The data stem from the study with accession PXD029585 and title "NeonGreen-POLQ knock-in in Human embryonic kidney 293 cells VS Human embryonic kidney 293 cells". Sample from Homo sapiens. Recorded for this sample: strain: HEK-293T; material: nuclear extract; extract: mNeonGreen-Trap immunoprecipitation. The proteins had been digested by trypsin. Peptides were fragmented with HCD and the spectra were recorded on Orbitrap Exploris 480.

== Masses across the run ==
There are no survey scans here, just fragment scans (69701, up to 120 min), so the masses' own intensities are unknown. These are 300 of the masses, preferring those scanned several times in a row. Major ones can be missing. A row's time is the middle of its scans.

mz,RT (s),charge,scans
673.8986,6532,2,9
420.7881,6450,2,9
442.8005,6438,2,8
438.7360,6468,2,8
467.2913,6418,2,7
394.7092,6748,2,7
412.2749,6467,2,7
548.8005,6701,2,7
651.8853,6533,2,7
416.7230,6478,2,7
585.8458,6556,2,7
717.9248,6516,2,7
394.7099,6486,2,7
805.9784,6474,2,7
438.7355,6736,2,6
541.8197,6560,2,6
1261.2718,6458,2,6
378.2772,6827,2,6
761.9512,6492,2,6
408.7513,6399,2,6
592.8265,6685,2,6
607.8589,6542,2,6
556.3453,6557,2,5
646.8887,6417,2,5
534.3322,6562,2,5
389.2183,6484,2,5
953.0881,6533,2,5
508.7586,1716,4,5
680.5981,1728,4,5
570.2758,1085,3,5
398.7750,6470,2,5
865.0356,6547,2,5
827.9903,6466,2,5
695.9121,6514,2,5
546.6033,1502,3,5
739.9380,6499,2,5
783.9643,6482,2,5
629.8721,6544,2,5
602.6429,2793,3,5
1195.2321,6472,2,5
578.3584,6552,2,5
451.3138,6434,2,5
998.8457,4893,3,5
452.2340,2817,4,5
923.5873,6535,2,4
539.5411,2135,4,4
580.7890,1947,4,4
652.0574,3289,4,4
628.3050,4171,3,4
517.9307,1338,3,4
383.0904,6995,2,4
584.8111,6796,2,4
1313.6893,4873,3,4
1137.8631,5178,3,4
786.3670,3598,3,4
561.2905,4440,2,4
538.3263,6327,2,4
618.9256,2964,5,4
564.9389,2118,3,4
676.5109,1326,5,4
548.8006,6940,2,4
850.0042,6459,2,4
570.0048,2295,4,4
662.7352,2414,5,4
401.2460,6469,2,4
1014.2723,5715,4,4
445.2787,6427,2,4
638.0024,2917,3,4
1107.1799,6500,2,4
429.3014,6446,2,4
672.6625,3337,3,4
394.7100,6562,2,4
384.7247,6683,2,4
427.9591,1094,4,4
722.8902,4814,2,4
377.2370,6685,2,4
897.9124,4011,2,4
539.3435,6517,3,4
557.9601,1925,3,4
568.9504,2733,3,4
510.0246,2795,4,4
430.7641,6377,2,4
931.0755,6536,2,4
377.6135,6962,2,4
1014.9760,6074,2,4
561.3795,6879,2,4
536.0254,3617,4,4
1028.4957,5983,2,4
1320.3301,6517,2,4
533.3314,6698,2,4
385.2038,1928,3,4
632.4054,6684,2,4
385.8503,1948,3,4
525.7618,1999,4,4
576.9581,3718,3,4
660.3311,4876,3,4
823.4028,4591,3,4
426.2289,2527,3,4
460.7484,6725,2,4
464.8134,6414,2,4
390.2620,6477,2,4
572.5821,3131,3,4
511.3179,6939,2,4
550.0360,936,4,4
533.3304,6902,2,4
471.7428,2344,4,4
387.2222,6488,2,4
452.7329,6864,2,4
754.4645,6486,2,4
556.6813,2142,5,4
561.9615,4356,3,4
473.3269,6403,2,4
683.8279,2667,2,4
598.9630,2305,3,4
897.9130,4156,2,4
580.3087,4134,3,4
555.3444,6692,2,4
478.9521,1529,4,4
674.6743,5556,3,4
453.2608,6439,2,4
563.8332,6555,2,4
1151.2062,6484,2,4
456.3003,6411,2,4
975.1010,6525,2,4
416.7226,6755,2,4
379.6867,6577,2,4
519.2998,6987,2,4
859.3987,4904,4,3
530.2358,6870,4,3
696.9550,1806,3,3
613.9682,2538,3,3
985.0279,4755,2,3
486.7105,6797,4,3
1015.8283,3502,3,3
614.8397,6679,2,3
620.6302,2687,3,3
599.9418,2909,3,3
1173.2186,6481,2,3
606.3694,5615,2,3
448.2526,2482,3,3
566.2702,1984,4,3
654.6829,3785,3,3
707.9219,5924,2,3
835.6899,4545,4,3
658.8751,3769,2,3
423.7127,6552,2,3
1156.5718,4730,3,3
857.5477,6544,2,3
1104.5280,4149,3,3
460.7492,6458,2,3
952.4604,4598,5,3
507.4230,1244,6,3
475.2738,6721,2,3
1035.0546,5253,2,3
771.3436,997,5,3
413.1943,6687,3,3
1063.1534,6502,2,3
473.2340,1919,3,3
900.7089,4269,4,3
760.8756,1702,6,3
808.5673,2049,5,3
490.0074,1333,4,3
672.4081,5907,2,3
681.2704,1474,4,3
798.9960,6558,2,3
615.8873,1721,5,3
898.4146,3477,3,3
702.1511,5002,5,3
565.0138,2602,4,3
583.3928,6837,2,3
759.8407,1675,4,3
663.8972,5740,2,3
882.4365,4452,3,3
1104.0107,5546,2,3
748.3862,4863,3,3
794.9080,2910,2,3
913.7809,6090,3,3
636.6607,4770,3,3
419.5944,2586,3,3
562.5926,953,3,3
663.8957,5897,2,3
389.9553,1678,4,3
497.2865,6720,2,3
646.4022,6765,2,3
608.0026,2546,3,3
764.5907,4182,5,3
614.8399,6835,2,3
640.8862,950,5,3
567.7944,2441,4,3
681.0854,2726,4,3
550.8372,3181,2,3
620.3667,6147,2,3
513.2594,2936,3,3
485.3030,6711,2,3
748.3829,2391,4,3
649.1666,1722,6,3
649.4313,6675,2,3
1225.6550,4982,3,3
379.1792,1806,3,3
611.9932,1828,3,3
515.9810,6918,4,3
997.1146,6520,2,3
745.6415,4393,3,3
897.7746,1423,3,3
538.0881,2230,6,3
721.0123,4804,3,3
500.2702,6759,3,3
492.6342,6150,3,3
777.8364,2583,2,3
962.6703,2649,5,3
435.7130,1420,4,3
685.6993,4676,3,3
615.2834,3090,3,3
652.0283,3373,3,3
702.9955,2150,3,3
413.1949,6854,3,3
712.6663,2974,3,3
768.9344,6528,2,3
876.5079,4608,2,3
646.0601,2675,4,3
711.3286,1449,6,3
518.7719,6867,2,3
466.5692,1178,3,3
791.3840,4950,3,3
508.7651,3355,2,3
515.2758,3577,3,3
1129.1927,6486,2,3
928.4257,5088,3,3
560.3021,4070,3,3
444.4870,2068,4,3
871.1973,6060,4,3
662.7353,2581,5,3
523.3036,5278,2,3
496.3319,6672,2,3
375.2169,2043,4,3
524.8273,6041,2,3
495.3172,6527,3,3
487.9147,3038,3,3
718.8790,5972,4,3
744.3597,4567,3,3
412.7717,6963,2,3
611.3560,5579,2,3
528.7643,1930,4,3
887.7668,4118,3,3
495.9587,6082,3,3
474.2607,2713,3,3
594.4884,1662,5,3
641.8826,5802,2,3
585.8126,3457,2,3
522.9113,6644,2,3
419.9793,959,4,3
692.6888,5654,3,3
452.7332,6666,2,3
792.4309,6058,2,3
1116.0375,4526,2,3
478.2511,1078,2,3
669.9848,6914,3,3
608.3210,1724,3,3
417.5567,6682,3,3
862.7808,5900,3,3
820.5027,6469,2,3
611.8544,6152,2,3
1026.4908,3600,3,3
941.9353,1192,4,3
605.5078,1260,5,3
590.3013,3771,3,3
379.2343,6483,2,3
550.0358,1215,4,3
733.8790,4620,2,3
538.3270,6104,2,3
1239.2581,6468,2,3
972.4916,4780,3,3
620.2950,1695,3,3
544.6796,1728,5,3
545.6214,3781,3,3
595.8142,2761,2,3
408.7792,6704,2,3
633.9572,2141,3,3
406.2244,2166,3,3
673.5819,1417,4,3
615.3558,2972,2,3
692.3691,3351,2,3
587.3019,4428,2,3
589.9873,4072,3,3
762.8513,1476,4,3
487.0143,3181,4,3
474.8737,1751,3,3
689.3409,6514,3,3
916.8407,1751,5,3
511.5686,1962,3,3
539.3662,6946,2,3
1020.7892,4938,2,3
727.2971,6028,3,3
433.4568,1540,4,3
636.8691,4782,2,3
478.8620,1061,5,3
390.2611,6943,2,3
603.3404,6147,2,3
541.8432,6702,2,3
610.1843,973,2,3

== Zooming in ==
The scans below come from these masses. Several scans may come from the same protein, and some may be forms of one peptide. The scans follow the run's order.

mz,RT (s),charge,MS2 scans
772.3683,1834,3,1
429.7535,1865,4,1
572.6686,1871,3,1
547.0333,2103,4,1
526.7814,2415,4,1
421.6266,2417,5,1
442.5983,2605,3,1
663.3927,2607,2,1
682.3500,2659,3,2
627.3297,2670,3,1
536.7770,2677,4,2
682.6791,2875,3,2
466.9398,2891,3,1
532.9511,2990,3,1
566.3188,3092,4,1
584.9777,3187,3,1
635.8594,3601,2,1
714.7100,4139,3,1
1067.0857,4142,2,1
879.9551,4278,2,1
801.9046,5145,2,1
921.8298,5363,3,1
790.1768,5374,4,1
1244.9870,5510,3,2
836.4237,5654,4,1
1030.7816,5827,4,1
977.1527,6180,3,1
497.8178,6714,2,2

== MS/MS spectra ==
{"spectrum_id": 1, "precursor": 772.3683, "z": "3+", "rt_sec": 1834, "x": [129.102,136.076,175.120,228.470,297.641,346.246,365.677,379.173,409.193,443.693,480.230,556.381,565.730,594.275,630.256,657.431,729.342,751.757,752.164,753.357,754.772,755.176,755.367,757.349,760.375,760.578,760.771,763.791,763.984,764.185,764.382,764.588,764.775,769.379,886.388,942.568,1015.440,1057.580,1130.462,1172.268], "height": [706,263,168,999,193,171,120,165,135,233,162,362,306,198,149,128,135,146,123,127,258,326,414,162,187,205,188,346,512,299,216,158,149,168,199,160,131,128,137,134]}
Fragment annotation:
- 129.102: y1-H2O
- 136.076: imm Y
- 297.641: b5++
- 346.246: y3
- 379.173: b6++
- 409.193: b3
- 443.693: b7++
- 480.230: b4
- 556.381: y5
- 565.730: b9++
- 594.275: b5
- 630.256: b10++
- 657.431: y6
- 729.342: a6
- 757.349: b6
- 764.775: b13-NH3++
- 886.388: b7
- 942.568: y9
- 1015.440: b8
- 1130.462: b9
Peptide: RDHANYEEDENGDITPIKAK, secure
From: M-phase phosphoprotein 6 (MPHOSPH6, Q99547)

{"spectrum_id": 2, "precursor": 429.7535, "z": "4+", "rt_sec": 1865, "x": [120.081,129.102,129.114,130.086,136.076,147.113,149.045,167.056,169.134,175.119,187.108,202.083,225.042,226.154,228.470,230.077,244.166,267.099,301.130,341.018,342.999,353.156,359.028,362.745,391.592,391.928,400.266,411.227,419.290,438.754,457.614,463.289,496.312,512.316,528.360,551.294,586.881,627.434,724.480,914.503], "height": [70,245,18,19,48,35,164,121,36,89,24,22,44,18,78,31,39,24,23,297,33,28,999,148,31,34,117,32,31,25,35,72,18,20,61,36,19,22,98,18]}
Fragment annotation:
- 129.114: imm R
- 175.119: y1
- 202.083: a2
- 230.077: b2
- 353.156: int TNH
- 362.745: y6++
- 391.592: y10+++
- 391.928: y10+++ M+1
- 400.266: y3
- 419.290: y7++
- 463.289: y12+++
- 496.312: y13+++
- 528.360: y4
- 586.881: y10++
- 627.434: y5
- 724.480: y6
Peptide: NDVTNHVVLPVKPKR, secure
From: Cytoskeleton-associated protein 2-like (CKAP2L, Q8IYA6)

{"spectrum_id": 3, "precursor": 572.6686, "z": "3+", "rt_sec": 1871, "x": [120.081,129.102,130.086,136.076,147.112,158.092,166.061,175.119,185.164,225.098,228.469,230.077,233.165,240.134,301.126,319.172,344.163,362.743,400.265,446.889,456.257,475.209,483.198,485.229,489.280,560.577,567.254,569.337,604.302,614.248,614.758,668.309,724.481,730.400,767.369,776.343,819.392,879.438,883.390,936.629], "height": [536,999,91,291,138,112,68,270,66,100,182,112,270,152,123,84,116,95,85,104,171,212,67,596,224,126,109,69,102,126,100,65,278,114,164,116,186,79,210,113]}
Same neutral mass as scan 2, in a different charge state and at about the same time. The peaks in common include scan 2's b2, y1, y3, y6 and y6++.
Fragment annotation:
- 158.092: y1-NH3
- 175.119: y1
- 230.077: b2
- 362.743: y6++
- 400.265: y3
- 724.481: y6
- 879.438: b8
- 936.629: y8
Peptide: NDVTNHVVLPVKPKR, probable
From: Cytoskeleton-associated protein 2-like (CKAP2L, Q8IYA6)

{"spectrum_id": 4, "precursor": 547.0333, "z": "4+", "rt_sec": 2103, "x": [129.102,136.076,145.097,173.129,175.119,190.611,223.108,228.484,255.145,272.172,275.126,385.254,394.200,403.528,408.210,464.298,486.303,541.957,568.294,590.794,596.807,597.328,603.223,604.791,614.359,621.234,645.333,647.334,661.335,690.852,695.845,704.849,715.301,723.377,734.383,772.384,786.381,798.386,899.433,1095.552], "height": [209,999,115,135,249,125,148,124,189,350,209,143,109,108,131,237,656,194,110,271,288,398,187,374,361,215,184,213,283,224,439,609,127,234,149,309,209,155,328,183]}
Fragment annotation:
- 136.076: imm Y
- 175.119: y1
- 255.145: y2-NH3
- 272.172: y2
- 385.254: y3
- 403.528: b11+++
- 408.210: b4
- 486.303: y4
- 604.791: b11++
- 614.359: y5
- 661.335: b12++
- 695.845: b13-H2O++
- 704.849: b13++
- 786.381: b14++
Peptide: GRGHEEETRGVISYQTLPR, secure
From: Pleckstrin homology domain-containing family A member 5 (PLEKHA5, Q9HAU0)
Likely co-fragmented peptide: HHSDGSVSLSGHLQPPPVTTEQHGAR (5+), giving b2 275.126, y5 568.294, b6 621.234, y7 798.386, y8 899.433, y10 1095.552

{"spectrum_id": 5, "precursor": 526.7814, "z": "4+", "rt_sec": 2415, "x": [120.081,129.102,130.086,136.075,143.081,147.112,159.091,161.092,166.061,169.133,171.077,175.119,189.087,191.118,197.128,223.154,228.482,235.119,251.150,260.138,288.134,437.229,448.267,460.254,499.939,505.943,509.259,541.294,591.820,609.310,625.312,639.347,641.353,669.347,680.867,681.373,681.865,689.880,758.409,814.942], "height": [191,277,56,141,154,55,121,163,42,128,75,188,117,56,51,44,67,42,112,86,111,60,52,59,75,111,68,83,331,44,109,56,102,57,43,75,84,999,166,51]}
Fragment annotation:
- 159.091: imm W
- 161.092: a2
- 169.133: int PV-CO
- 171.077: b2-H2O
- 175.119: y1
- 189.087: b2
- 197.128: int PV
- 223.154: int LH-CO
- 235.119: int HP
- 251.150: int LH
- 260.138: int TW-CO
- 288.134: int TW
- 437.229: int WLH
- 448.267: y8++
- 460.254: y13+++
- 505.943: y14+++
- 541.294: y10++
- 591.820: y11++
- 639.347: y17+++
- 641.353: y12++
- 680.867: y13-H2O++
- 681.373: y13-NH3++
- 689.880: y13++
- 758.409: y14++
- 814.942: y15++
Peptide: STTWLHPVTGEAVVTGHRR, secure
From: Pleckstrin homology domain-containing family A member 5 (PLEKHA5, Q9HAU0)

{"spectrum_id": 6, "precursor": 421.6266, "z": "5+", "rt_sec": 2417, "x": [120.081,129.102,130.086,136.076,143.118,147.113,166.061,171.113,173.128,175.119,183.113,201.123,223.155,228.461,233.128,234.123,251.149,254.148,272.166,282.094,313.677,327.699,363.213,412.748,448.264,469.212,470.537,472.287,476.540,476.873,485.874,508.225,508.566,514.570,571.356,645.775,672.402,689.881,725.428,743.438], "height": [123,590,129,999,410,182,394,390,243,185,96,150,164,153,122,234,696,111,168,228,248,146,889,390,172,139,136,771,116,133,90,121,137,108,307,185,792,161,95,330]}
The same neutral mass as scan 5, in a different charge state and at about the same time. Shared peaks include scan 5's y1, y8++ and y13++.
Fragment annotation:
- 175.119: y1
- 313.677: y5++
- 363.213: y6++
- 412.748: y7++
- 448.264: y8++
- 689.881: y13++
Peptide: STTWLHPVTGEAVVTGHRR, probable
From: Pleckstrin homology domain-containing family A member 5 (PLEKHA5, Q9HAU0)

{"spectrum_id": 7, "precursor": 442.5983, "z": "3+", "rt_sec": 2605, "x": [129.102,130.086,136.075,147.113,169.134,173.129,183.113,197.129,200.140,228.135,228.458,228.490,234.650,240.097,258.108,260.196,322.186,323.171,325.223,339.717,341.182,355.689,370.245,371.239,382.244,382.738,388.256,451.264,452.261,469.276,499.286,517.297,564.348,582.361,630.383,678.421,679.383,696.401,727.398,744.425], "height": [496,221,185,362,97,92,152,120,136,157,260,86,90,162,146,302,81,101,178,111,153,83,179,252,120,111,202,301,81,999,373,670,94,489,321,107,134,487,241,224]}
Fragment annotation:
- 129.102: y1-H2O
- 130.086: y1-NH3
- 147.113: y1
- 169.134: int PV-CO
- 183.113: b4-NH3++
- 197.129: int PV
- 200.140: int LN-CO
- 228.135: int LN
- 240.097: int EQ-H2O
- 258.108: int EQ
- 260.196: y2
- 325.223: b3
- 341.182: int PVGS
- 370.245: y3-H2O
- 382.244: b4
- 388.256: y3
- 451.264: b5-H2O
- 469.276: b5
- 499.286: y4-H2O
- 517.297: y4
- 564.348: b6-H2O
- 582.361: b6
- 630.383: y5
- 679.383: b7-NH3
- 696.401: b7
- 727.398: y6-NH3
- 744.425: y6
Peptide: KPVGSLNIEQLK, secure
From: Cytoskeleton-associated protein 2-like (CKAP2L, Q8IYA6)

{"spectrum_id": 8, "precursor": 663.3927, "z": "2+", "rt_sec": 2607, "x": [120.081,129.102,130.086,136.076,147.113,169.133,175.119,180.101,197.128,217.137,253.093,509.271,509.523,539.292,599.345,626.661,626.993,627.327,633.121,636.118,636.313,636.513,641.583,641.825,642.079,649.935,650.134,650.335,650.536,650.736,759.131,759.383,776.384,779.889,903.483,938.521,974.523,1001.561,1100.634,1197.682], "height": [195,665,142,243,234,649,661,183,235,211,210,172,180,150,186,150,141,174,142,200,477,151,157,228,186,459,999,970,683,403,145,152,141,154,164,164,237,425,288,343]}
Fragment annotation:
- 129.102: y1-H2O
- 130.086: y1-NH3
- 147.113: y1
- 599.345: y11++
- 938.521: b9
- 1001.561: y9
- 1100.634: y10
- 1197.682: y11
Peptide: KPVGSLNIEQLK, probable
From: Cytoskeleton-associated protein 2-like (CKAP2L, Q8IYA6)

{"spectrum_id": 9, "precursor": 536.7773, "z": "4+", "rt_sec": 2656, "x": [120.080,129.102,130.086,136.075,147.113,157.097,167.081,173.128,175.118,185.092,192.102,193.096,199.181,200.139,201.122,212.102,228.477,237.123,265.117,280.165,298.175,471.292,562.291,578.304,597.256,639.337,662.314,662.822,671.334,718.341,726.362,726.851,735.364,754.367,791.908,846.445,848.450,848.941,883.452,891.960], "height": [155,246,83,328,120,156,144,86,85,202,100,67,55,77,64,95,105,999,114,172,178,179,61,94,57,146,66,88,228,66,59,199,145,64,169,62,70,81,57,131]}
Fragment annotation:
- 129.102: y1-H2O
- 130.086: y1-NH3
- 136.075: imm Y
- 147.113: y1
- 157.097: int PS-CO
- 167.081: int PS-H2O
- 173.128: int SL-CO
- 185.092: int PS
- 201.122: int SL
- 212.102: int PN
- 237.123: a2
- 265.117: b2
- 280.165: int PSL-H2O
- 298.175: int PSL
- 471.292: y4
- 562.291: b5
- 578.304: y9++
- 662.822: y11-NH3++
- 671.334: y11++
- 726.362: y12-H2O++
- 726.851: y12-NH3++
- 735.364: y12++
- 791.908: y13++
- 848.450: y14++
- 883.452: y15-NH3++
- 891.960: y15++
Peptide: TYPSLLQGEYNNRHPNIK, secure
From: Cytoskeleton-associated protein 2-like (CKAP2L, Q8IYA6)

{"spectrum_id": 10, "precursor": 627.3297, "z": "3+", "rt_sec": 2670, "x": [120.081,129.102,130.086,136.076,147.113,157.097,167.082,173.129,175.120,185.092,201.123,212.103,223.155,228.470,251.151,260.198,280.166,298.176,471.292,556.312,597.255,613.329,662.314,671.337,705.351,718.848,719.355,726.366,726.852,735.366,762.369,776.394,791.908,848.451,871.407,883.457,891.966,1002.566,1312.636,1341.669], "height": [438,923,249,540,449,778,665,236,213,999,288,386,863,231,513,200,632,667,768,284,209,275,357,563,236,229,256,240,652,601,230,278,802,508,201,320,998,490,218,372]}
Relative to scan 9, this peptide measures about 264.11 Da lighter. Recurring here: scan 9's y1, y4, y11++, y12++, y13++, y14++ and y15++. Moved by the same mass: that scan's b5 to 298.176 (b3 here).
Fragment annotation:
- 129.102: y1-H2O
- 130.086: y1-NH3
- 136.076: imm Y
- 147.113: y1
- 157.097: a2
- 167.082: b2-H2O
- 173.129: int SL-CO
- 185.092: b2
- 201.123: int SL
- 212.103: int PN
- 260.198: y2
- 280.166: b3-H2O
- 298.176: b3
- 471.292: y4
- 671.337: y11++
- 705.351: b12++
- 726.366: y12-H2O++
- 726.852: y12-NH3++
- 735.366: y12++
- 791.908: y13++
- 848.451: y14++
- 883.457: y15-NH3++
- 891.966: y15++
- 1341.669: y11
Peptide: PSLLQGEYNNRHPNIK, secure
From: Cytoskeleton-associated protein 2-like (CKAP2L, Q8IYA6)

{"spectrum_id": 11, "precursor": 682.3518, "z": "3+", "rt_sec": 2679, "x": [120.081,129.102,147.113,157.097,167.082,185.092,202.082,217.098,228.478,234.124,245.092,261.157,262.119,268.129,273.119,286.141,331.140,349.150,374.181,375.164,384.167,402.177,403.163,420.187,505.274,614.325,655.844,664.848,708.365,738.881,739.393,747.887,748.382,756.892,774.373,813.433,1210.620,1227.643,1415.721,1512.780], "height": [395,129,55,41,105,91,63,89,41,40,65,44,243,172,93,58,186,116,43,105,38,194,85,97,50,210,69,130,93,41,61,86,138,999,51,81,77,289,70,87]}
Fragment annotation:
- 120.081: imm F
- 129.102: y1-H2O
- 147.113: y1
- 157.097: int PS-CO
- 167.082: int PS-H2O
- 185.092: int PS
- 202.082: int NS
- 234.124: a2
- 245.092: b2-NH3
- 261.157: y2
- 262.119: b2
- 268.129: int PST-H2O
- 273.119: int NSA
- 286.141: int PST
- 331.140: b3-H2O
- 349.150: b3
- 402.177: b4-H2O
- 403.163: b4-NH3
- 420.187: b4
- 614.325: y12++
- 655.844: y13-H2O++
- 664.848: y13++
- 708.365: y14++
- 747.887: y15-H2O++
- 748.382: y15-NH3++
- 756.892: y15++
- 774.373: y8
- 813.433: y16++
- 1210.620: y12-NH3
- 1227.643: y12
- 1415.721: y14
- 1512.780: y15
Peptide: FNSAIPSTPSIRPNGTSGNK, secure
From: Cytoskeleton-associated protein 2-like (CKAP2L, Q8IYA6)

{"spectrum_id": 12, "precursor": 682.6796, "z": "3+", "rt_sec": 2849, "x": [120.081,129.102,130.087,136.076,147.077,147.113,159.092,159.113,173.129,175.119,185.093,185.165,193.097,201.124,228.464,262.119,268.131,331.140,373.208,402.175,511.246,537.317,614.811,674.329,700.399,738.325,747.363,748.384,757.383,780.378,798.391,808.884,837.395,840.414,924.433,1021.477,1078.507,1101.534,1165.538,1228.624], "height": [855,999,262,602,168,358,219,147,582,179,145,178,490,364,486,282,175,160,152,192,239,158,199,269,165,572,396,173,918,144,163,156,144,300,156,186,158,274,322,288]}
Fragment annotation:
- 120.081: imm F
- 129.102: y1-H2O
- 130.087: y1-NH3
- 147.113: y1
- 262.119: b2
- 331.140: b3-H2O
- 402.175: b4-H2O
- 614.811: y12++
- 748.384: y15-H2O++
- 757.383: y15++
- 1228.624: y12
Peptide: FNSAIPSTPSIRPNGTSGN(+0.98)K, outside chance; or FNSAIPSTPSIRPN(+0.98)GTSGNK, outside chance
From: Cytoskeleton-associated protein 2-like (CKAP2L, Q8IYA6), if the peptide is right

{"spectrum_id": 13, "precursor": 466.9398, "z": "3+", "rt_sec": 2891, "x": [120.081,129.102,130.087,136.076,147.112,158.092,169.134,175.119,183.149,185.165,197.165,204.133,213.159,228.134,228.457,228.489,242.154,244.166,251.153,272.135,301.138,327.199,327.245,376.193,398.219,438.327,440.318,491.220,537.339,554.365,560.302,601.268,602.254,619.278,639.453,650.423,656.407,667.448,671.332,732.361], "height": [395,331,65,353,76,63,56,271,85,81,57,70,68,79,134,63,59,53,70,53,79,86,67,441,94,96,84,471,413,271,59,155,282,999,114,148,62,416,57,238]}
Fragment annotation:
- 158.092: y1-NH3
- 175.119: y1
- 185.165: int VL-CO
- 213.159: int VL
- 228.134: int LN
- 272.135: y2-NH3
- 301.138: y5-H2O++
- 327.199: int VLN
- 376.193: y3
- 440.318: b4
- 491.220: y4
- 537.339: b5-NH3
- 554.365: b5
- 601.268: y5-H2O
- 602.254: y5-NH3
- 619.278: y5
- 639.453: a6
- 650.423: b6-NH3
- 667.448: b6
- 732.361: y6
Peptide: KVVLNILQDSNR, secure
From: Cytoskeleton-associated protein 2-like (CKAP2L, Q8IYA6)

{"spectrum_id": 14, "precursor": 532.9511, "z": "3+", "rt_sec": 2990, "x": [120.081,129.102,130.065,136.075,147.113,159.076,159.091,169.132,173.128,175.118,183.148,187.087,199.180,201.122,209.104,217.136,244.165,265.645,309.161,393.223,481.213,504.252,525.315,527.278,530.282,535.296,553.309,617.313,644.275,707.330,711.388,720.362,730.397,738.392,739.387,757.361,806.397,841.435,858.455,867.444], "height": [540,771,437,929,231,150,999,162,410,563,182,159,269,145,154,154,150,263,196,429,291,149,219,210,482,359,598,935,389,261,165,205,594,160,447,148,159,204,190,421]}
Fragment annotation:
- 120.081: imm F
- 159.076: a2
- 159.091: imm W
- 173.128: int LS-CO
- 175.118: y1
- 201.122: int LS
- 265.645: y4++
- 309.161: y5++
- 393.223: y3
- 525.315: a5
- 527.278: precursor-NH3+++
- 530.282: y4
- 535.296: b5-H2O
- 553.309: b5
- 617.313: y5
- 711.388: a6
- 730.397: y6
- 739.387: b6
- 841.435: y7-NH3
- 858.455: y7
- 867.444: b7
Peptide: EGRPIWQLSHFAR, secure
From: 3-hydroxy-3-methylglutaryl-coenzyme A reductase (HMGCR, P04035)

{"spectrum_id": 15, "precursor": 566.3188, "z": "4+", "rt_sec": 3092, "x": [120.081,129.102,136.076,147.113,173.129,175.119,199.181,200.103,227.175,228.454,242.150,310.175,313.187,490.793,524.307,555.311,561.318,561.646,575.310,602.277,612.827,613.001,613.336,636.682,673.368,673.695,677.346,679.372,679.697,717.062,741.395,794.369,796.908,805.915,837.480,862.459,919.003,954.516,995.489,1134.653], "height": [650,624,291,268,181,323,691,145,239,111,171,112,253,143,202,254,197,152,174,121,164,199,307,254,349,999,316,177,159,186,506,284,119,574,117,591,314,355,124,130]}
Fragment annotation:
- 175.119: y1
- 199.181: a2
- 200.103: int QA
- 227.175: b2
- 242.150: int LQ
- 313.187: int LQA
- 490.793: y8++
- 555.311: y9++
- 575.310: y14+++
- 612.827: y10++
- 613.001: y15+++
- 613.336: y15+++ M+1
- 636.682: y16+++
- 677.346: y11++
- 679.372: y17+++
- 717.062: y18+++
- 741.395: y12++
- 796.908: y13-H2O++
- 805.915: y13++
- 862.459: y14++
- 919.003: y15++
- 954.516: y16++
Peptide: ILQALLEKEDESQRLHLAR, secure
From: Trichoplein keratin filament-binding protein (TCHP, Q9BT92)

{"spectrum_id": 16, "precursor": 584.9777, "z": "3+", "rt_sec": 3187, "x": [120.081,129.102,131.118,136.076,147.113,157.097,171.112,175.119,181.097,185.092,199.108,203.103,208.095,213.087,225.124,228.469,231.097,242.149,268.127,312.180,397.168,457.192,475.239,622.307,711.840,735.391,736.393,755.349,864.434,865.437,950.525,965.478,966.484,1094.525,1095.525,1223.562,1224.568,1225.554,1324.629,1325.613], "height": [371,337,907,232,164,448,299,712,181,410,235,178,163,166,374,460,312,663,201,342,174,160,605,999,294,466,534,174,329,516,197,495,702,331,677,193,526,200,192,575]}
Fragment annotation:
- 120.081: imm F
- 129.102: y1-H2O
- 147.113: y1
- 950.525: y9
Peptide: GTTEIGMIGSKPFSTVK, uncertain
From: Pleckstrin homology domain-containing family A member 5 (PLEKHA5, Q9HAU0), if the peptide is right
Likely co-fragmented peptide: IQSPTEETEIFYHR (3+), giving y1 175.119, b2 242.149, y2 312.180, y3 475.239, y4 622.307, y5 735.391, y6 864.434, y7 965.478, y8 1094.525, y9 1223.562

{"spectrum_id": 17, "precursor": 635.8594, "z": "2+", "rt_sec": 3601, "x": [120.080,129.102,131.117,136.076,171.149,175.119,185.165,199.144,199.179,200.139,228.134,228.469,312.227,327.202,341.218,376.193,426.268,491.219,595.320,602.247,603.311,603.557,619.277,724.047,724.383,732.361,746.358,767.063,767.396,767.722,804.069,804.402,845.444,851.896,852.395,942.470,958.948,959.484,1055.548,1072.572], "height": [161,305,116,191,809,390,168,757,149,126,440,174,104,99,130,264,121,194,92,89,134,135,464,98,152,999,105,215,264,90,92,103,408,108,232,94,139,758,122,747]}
Relative to scan 13, the neutral mass is about 128.09 Da lighter. Shared peaks include that scan's y1, y3, y4, y5 and y6. Shifted by that mass: scan 13's b4 to 312.227 (b3 here), b5 to 426.268 (b4 here).
Fragment annotation:
- 171.149: a2
- 175.119: y1
- 199.144: b2
- 200.139: int LN-CO
- 228.134: int LN
- 312.227: b3
- 327.202: int VLN
- 341.218: int LNI
- 376.193: y3
- 426.268: b4
- 491.219: y4
- 602.247: y5-NH3
- 619.277: y5
- 732.361: y6
- 845.444: y7
- 959.484: y8
- 1055.548: y9-NH3
- 1072.572: y9
Peptide: VVLNILQDSNR, secure
From: Cytoskeleton-associated protein 2-like (CKAP2L, Q8IYA6)

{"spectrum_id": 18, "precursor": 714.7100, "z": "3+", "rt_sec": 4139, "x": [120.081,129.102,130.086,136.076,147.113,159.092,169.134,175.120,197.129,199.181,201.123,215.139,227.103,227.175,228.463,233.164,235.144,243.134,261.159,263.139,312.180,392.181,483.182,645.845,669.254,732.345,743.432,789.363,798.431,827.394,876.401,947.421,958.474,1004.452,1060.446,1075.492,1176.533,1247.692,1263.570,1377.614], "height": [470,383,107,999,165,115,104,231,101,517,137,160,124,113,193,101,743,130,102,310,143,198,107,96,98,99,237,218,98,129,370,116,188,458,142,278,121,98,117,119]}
Fragment annotation:
- 129.102: y1-H2O
- 130.086: y1-NH3
- 136.076: imm Y
- 147.113: y1
- 159.092: imm W
- 199.181: a2
- 227.175: b2
- 483.182: int SEEH
- 743.432: y6
- 958.474: y15++
- 1247.692: y10
Peptide: IISEEHWYLDLPELKEK, probable
From: M-phase phosphoprotein 6 (MPHOSPH6, Q99547)
Likely co-fragmented peptide: YVELFLNSTAGASGGAYEHR (3+), giving y1 175.120, b2 263.139, y2 312.180, b3 392.181, y6 732.345, y7 789.363, y8 876.401, y10 1004.452, y11 1075.492, y12 1176.533, y13 1263.570, y14 1377.614

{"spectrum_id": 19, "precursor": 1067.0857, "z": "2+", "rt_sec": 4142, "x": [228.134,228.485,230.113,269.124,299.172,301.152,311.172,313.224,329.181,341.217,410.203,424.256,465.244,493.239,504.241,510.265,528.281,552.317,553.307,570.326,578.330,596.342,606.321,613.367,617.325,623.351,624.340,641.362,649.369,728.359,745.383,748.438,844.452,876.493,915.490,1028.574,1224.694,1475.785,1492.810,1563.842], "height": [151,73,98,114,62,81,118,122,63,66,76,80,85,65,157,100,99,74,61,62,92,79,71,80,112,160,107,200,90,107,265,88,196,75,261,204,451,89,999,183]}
Fragment annotation:
- 228.134: b3
- 230.113: int TQ
- 269.124: int PGN
- 299.172: int AVQ
- 301.152: int TQA
- 311.172: int NPV
- 313.224: a4
- 329.181: int GGLT
- 341.217: b4
- 424.256: b5-H2O
- 465.244: int PGNPV
- 504.241: y4
- 552.317: b6-H2O
- 570.326: b6
- 578.330: int PGNPVL
- 613.367: a7
- 617.325: y5
- 623.351: b7-H2O
- 624.340: b7-NH3
- 641.362: b7
- 728.359: y6-NH3
- 745.383: y6
- 844.452: y7
- 915.490: y8
- 1028.574: y9
- 1224.694: y11
- 1475.785: y14-NH3
- 1492.810: y14
- 1563.842: y15
Peptide: LGGLTQAPGNPVLAVQINQDK, secure
From: Splicing factor U2AF 65 kDa subunit (U2AF2, P26368)

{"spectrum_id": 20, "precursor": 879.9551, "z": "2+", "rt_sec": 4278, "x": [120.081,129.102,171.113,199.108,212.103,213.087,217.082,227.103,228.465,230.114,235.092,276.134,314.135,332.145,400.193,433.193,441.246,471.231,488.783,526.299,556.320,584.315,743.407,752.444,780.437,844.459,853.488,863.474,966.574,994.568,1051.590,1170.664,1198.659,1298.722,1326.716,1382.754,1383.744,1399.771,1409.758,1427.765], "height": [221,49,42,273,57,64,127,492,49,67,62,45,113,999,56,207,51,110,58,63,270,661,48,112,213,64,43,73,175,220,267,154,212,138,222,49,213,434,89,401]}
Fragment annotation:
- 120.081: imm F
- 171.113: int LG
- 199.108: int TP
- 212.103: int QT-H2O
- 217.082: y2-H2O
- 227.103: int PE
- 230.114: int QT
- 235.092: y2
- 276.134: int FQ
- 314.135: y3-H2O
- 332.145: y3
- 400.193: b3
- 433.193: y4
- 441.246: b8++
- 471.231: b4
- 488.783: b9-H2O++
- 526.299: b10++
- 556.320: a5
- 584.315: b5
- 752.444: a7
- 780.437: b7
- 863.474: b8-H2O
- 966.574: a9
- 994.568: b9
- 1051.590: b10
- 1170.664: a11
- 1198.659: b11
- 1298.722: a12
- 1326.716: b12
- 1399.771: a13
- 1409.758: b13-H2O
- 1427.765: b13
Peptide: RNEALPVTLGFQTPES, secure
From: Cytoskeleton-associated protein 2-like (CKAP2L, Q8IYA6)

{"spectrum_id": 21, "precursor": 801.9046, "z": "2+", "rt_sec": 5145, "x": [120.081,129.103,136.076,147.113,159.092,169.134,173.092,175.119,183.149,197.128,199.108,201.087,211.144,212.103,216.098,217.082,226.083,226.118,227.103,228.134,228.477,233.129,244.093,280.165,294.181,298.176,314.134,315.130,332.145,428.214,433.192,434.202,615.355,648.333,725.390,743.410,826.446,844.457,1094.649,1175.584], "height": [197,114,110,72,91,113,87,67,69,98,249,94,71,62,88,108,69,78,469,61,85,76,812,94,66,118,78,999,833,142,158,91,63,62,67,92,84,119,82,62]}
Against scan 20, the neutral mass is about 156.10 Da lighter. Recurring here: that scan's y3 and y4. Moved by the same mass: that scan's b3 to 244.093 (b2 here), b4 to 315.130 (b3 here), b5 to 428.214 (b4 here).
Fragment annotation:
- 120.081: imm F
- 169.134: int PV-CO
- 173.092: int EA-CO
- 183.149: int LP-CO
- 197.128: int PV
- 199.108: int TP
- 201.087: int EA
- 211.144: int LP
- 216.098: a2
- 217.082: y2-H2O
- 226.083: b2-H2O
- 227.103: int PE
- 244.093: b2
- 280.165: int PVT-H2O
- 298.176: int PVT
- 314.134: y3-H2O
- 315.130: b3
- 332.145: y3
- 428.214: b4
- 433.192: y4
- 434.202: int GFQT
- 1175.584: y11
Peptide: NEALPVTLGFQTPES, probable
From: Cytoskeleton-associated protein 2-like (CKAP2L, Q8IYA6)

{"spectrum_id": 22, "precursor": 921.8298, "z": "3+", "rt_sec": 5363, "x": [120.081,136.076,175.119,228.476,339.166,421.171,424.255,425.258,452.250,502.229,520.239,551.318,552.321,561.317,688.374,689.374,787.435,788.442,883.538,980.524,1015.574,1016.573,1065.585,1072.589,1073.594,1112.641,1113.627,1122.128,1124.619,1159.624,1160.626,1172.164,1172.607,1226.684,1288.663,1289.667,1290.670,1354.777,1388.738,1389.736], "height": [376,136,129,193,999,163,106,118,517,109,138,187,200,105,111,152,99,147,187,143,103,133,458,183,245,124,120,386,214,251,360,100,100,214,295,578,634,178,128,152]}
Fragment annotation:
- 120.081: imm F
- 136.076: imm Y
- 421.171: b4
- 502.229: b5-H2O
- 520.239: b5
- 883.538: y7
- 980.524: y17++
- 1065.585: y19++
- 1112.641: y10
- 1122.128: y20++
- 1226.684: y11
- 1354.777: y12
Peptide: GTFDVIGLYEEAIKNGATPIQELRK isolated at M+1, probable
From: Cytoskeleton-associated protein 2-like (CKAP2L, Q8IYA6)

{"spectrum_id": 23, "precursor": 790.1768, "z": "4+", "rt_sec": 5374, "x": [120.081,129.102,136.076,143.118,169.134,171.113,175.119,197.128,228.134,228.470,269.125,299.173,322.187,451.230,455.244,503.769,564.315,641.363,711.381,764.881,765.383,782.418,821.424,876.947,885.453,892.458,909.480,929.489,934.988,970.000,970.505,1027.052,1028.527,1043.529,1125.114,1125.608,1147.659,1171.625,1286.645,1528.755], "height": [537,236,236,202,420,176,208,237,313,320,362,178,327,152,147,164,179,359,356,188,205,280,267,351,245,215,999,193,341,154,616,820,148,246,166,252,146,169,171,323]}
Compared with scan 19, the neutral mass is about 1024.52 Da heavier. The peaks in common include that scan's b3 and b7. Shifted by that mass: scan 19's y4 to 1528.755 (y12 here).
Fragment annotation:
- 120.081: imm F
- 143.118: a2
- 169.134: int PV-CO
- 171.113: b2
- 175.119: y1
- 197.128: int PV
- 228.134: b3
- 269.125: int PGN
- 299.173: int AVQ
- 322.187: y2
- 451.230: y3
- 564.315: y4
- 641.363: b7
- 711.381: y5
- 764.881: y12++
- 765.383: y12++ M+1
- 782.418: y6
- 821.424: y13++
- 876.947: y14-NH3++
- 885.453: y14++
- 892.458: b10-NH3
- 909.480: b10
- 929.489: y7
- 934.988: y15++
- 970.505: y16++
- 1027.052: y17++
- 1043.529: y8
- 1125.114: y19++
- 1125.608: y19++ M+1
- 1171.625: y9
- 1286.645: y10
- 1528.755: y12
Peptide: LGGLTQAPGNPVLAVQINQDKNFAFLEFR, secure
From: Splicing factor U2AF 65 kDa subunit (U2AF2, P26368)

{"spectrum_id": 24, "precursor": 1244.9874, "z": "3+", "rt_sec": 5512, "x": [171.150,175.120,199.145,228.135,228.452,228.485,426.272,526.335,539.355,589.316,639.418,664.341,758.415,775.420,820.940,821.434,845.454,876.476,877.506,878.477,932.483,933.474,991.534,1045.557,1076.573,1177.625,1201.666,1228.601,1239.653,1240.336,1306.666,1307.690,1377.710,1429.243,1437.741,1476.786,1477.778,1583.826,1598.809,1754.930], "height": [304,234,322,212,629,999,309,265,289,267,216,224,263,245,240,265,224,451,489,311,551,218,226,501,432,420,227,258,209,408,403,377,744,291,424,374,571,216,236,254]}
Fragment annotation:
- 171.150: a2
- 199.145: b2
- 228.135: int LN
- 426.272: b4
- 539.355: b5
- 589.316: y5
- 775.420: y7
- 820.940: b15++
- 876.476: y8
- 877.506: b8-H2O
- 1076.573: y10
- 1177.625: y11
- 1306.666: y12
- 1377.710: y13
- 1429.243: b27++
- 1437.741: b13-NH3
- 1476.786: y14
- 1477.778: y14 M+1
- 1583.826: b14
Peptide: VVLNILQDSNRTTEGITSDSLVAETSITSVEELAK, probable
From: Cytoskeleton-associated protein 2-like (CKAP2L, Q8IYA6)

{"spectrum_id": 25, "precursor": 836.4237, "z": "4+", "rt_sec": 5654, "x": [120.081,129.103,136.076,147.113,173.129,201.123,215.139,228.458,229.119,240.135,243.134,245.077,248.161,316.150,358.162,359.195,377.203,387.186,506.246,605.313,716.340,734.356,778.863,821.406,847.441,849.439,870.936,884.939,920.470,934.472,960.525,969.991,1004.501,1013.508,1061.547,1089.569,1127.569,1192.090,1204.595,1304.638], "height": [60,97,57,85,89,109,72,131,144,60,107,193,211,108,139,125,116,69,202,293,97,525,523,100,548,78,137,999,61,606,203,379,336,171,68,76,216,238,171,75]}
Fragment annotation:
- 129.103: y1-H2O
- 136.076: imm Y
- 147.113: y1
- 173.129: int SL-CO
- 201.123: int SL
- 215.139: int EL-CO
- 229.119: int DL
- 240.135: b3-H2O
- 243.134: int EL
- 245.077: int DE
- 248.161: y2
- 316.150: int SLD
- 358.162: int LDE
- 359.195: y3-H2O
- 377.203: y3
- 387.186: int ASLD
- 506.246: y4
- 605.313: y5
- 716.340: y6-H2O
- 734.356: y6
- 778.863: b13++
- 847.441: y7
- 884.939: b15++
- 934.472: b16++
- 960.525: y8
- 969.991: b17++
- 1004.501: b18-H2O++
- 1013.508: b18++
- 1089.569: y9
- 1127.569: b20++
- 1192.090: b21++
- 1204.595: y10
- 1304.638: b11
Peptide: AVSRYPEMLQEHDLVVASLDELLEVEETK, secure
From: Cytoskeleton-associated protein 2-like (CKAP2L, Q8IYA6)

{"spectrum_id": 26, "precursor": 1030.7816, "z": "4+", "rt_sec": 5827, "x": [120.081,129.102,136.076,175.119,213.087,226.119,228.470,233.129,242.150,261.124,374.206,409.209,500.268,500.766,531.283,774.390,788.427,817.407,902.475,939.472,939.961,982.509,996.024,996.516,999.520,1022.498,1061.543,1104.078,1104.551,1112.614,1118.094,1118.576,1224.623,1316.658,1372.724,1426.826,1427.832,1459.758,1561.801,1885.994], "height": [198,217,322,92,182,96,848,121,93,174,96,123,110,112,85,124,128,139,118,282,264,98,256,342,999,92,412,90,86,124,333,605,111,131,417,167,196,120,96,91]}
Fragment annotation:
- 120.081: imm F
- 136.076: imm Y
- 175.119: y1
- 213.087: int PD
- 233.129: int PY-CO
- 261.124: int PY
- 374.206: int PYL
- 500.268: y10++
- 500.766: y10++ M+1
- 531.283: y5
- 774.390: b7
- 788.427: y8
- 817.407: b15++
- 902.475: b8
- 939.472: b17++
- 982.509: y10-NH3
- 996.024: b18++
- 999.520: y10
- 1061.543: b19++
- 1112.614: y11
- 1118.094: b20++
- 1316.658: b12
- 1372.724: y13
- 1459.758: y14
- 1885.994: y18
Peptide: RQDGGLFKGPPYPGYPFIMIPDLTSPYLPNGSLSPTAR, probable
From: Transcription factor 7-like 2 (TCF7L2, Q9NQB0)

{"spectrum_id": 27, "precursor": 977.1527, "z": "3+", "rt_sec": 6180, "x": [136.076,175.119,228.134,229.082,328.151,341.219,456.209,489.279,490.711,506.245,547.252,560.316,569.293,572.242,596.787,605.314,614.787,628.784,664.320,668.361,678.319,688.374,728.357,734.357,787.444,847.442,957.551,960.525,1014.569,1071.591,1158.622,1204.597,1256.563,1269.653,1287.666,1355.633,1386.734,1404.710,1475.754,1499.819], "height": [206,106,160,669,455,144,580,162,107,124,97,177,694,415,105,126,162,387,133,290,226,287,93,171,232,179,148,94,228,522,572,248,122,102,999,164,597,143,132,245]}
Against scan 25, the neutral mass is about 413.23 Da lighter. Shared peaks include scan 25's y4, y5, y6, y7, y8 and y10. Moved by the same mass, divided by the ion's charge: that scan's b13++ to 572.242 (b9++ here), b15++ to 678.319 (b11++ here).
Fragment annotation:
- 136.076: imm Y
- 506.245: y4
- 572.242: b9++
- 605.314: y5
- 628.784: b10++
- 678.319: b11++
- 734.357: y6
- 847.442: y7
- 960.525: y8
- 1204.597: y10
- 1256.563: b10
- 1355.633: b11
- 1404.710: y12
- 1475.754: y13
Peptide: YPEMLQEHDLVVASLDELLEVEETK, probable
From: Cytoskeleton-associated protein 2-like (CKAP2L, Q8IYA6)

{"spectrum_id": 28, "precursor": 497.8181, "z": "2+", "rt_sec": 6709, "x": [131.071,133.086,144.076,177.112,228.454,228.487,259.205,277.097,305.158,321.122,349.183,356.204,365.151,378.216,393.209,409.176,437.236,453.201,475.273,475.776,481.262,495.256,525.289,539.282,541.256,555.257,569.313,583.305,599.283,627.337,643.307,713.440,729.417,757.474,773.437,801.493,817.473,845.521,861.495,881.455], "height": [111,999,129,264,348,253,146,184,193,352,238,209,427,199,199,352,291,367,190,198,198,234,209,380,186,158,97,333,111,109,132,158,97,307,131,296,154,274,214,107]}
Fragment annotation: no assignments
Peptide: none found

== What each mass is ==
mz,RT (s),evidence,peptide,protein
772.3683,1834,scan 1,RDHANYEEDENGDITPIKAK,MPHOSPH6
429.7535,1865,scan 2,NDVTNHVVLPVKPKR,CKAP2L
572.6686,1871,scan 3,NDVTNHVVLPVKPKR,CKAP2L
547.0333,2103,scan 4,GRGHEEETRGVISYQTLPR,PLEKHA5
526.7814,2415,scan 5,STTWLHPVTGEAVVTGHRR,PLEKHA5
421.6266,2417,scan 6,STTWLHPVTGEAVVTGHRR,PLEKHA5
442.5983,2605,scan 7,KPVGSLNIEQLK,CKAP2L
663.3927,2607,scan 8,KPVGSLNIEQLK,CKAP2L
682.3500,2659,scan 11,FNSAIPSTPSIRPNGTSGNK,CKAP2L
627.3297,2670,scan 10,PSLLQGEYNNRHPNIK,CKAP2L
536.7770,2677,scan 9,TYPSLLQGEYNNRHPNIK,CKAP2L
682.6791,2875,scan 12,FNSAIPSTPSIRPNGTSGN(+0.98)K (only a guess),"CKAP2L, if the peptide is right"
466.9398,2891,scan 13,KVVLNILQDSNR,CKAP2L
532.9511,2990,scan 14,EGRPIWQLSHFAR,HMGCR
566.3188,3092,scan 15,ILQALLEKEDESQRLHLAR,TCHP
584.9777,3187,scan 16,GTTEIGMIGSKPFSTVK (uncertain),"PLEKHA5, if the peptide is right"
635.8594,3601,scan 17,VVLNILQDSNR,CKAP2L
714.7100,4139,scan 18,IISEEHWYLDLPELKEK,MPHOSPH6
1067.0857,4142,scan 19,LGGLTQAPGNPVLAVQINQDK,U2AF2
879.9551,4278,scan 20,RNEALPVTLGFQTPES,CKAP2L
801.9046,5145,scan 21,NEALPVTLGFQTPES,CKAP2L
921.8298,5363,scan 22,GTFDVIGLYEEAIKNGATPIQELRK isolated at M+1,CKAP2L
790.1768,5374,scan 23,LGGLTQAPGNPVLAVQINQDKNFAFLEFR,U2AF2
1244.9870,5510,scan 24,VVLNILQDSNRTTEGITSDSLVAETSITSVEELAK,CKAP2L
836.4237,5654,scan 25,AVSRYPEMLQEHDLVVASLDELLEVEETK,CKAP2L
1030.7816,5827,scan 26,RQDGGLFKGPPYPGYPFIMIPDLTSPYLPNGSLSPTAR,TCF7L2
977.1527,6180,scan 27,YPEMLQEHDLVVASLDELLEVEETK,CKAP2L
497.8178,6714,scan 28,unknown,-

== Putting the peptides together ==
- Scans 1 and 18: 2 peptides of M-phase phosphoprotein 6 (MPHOSPH6, Q99547). These scans cover residues 38-54 and 133-152 of its 160 residues.
- Scans 2, 3, 7, 8, 9, 10, 11, 13, 17, 20, 21, 22, 24, 25 and 27: 13 peptides of Cytoskeleton-associated protein 2-like (CKAP2L, Q8IYA6). These scans cover residues 58-72, 137-148, 335-352, 386-405, 569-628, 696-724 and 730-745 of its 745 residues. Scan 12 may belong here too.
- Scans 4, 5 and 6: 2 peptides of Pleckstrin homology domain-containing family A member 5 (PLEKHA5, Q9HAU0). These scans cover residues 35-53 and 423-441 of its 1116 residues. Scan 16 may belong here too.
- Scans 19 and 23: 2 peptides of Splicing factor U2AF 65 kDa subunit (U2AF2, P26368). These scans cover residues 175-203 of its 475 residues.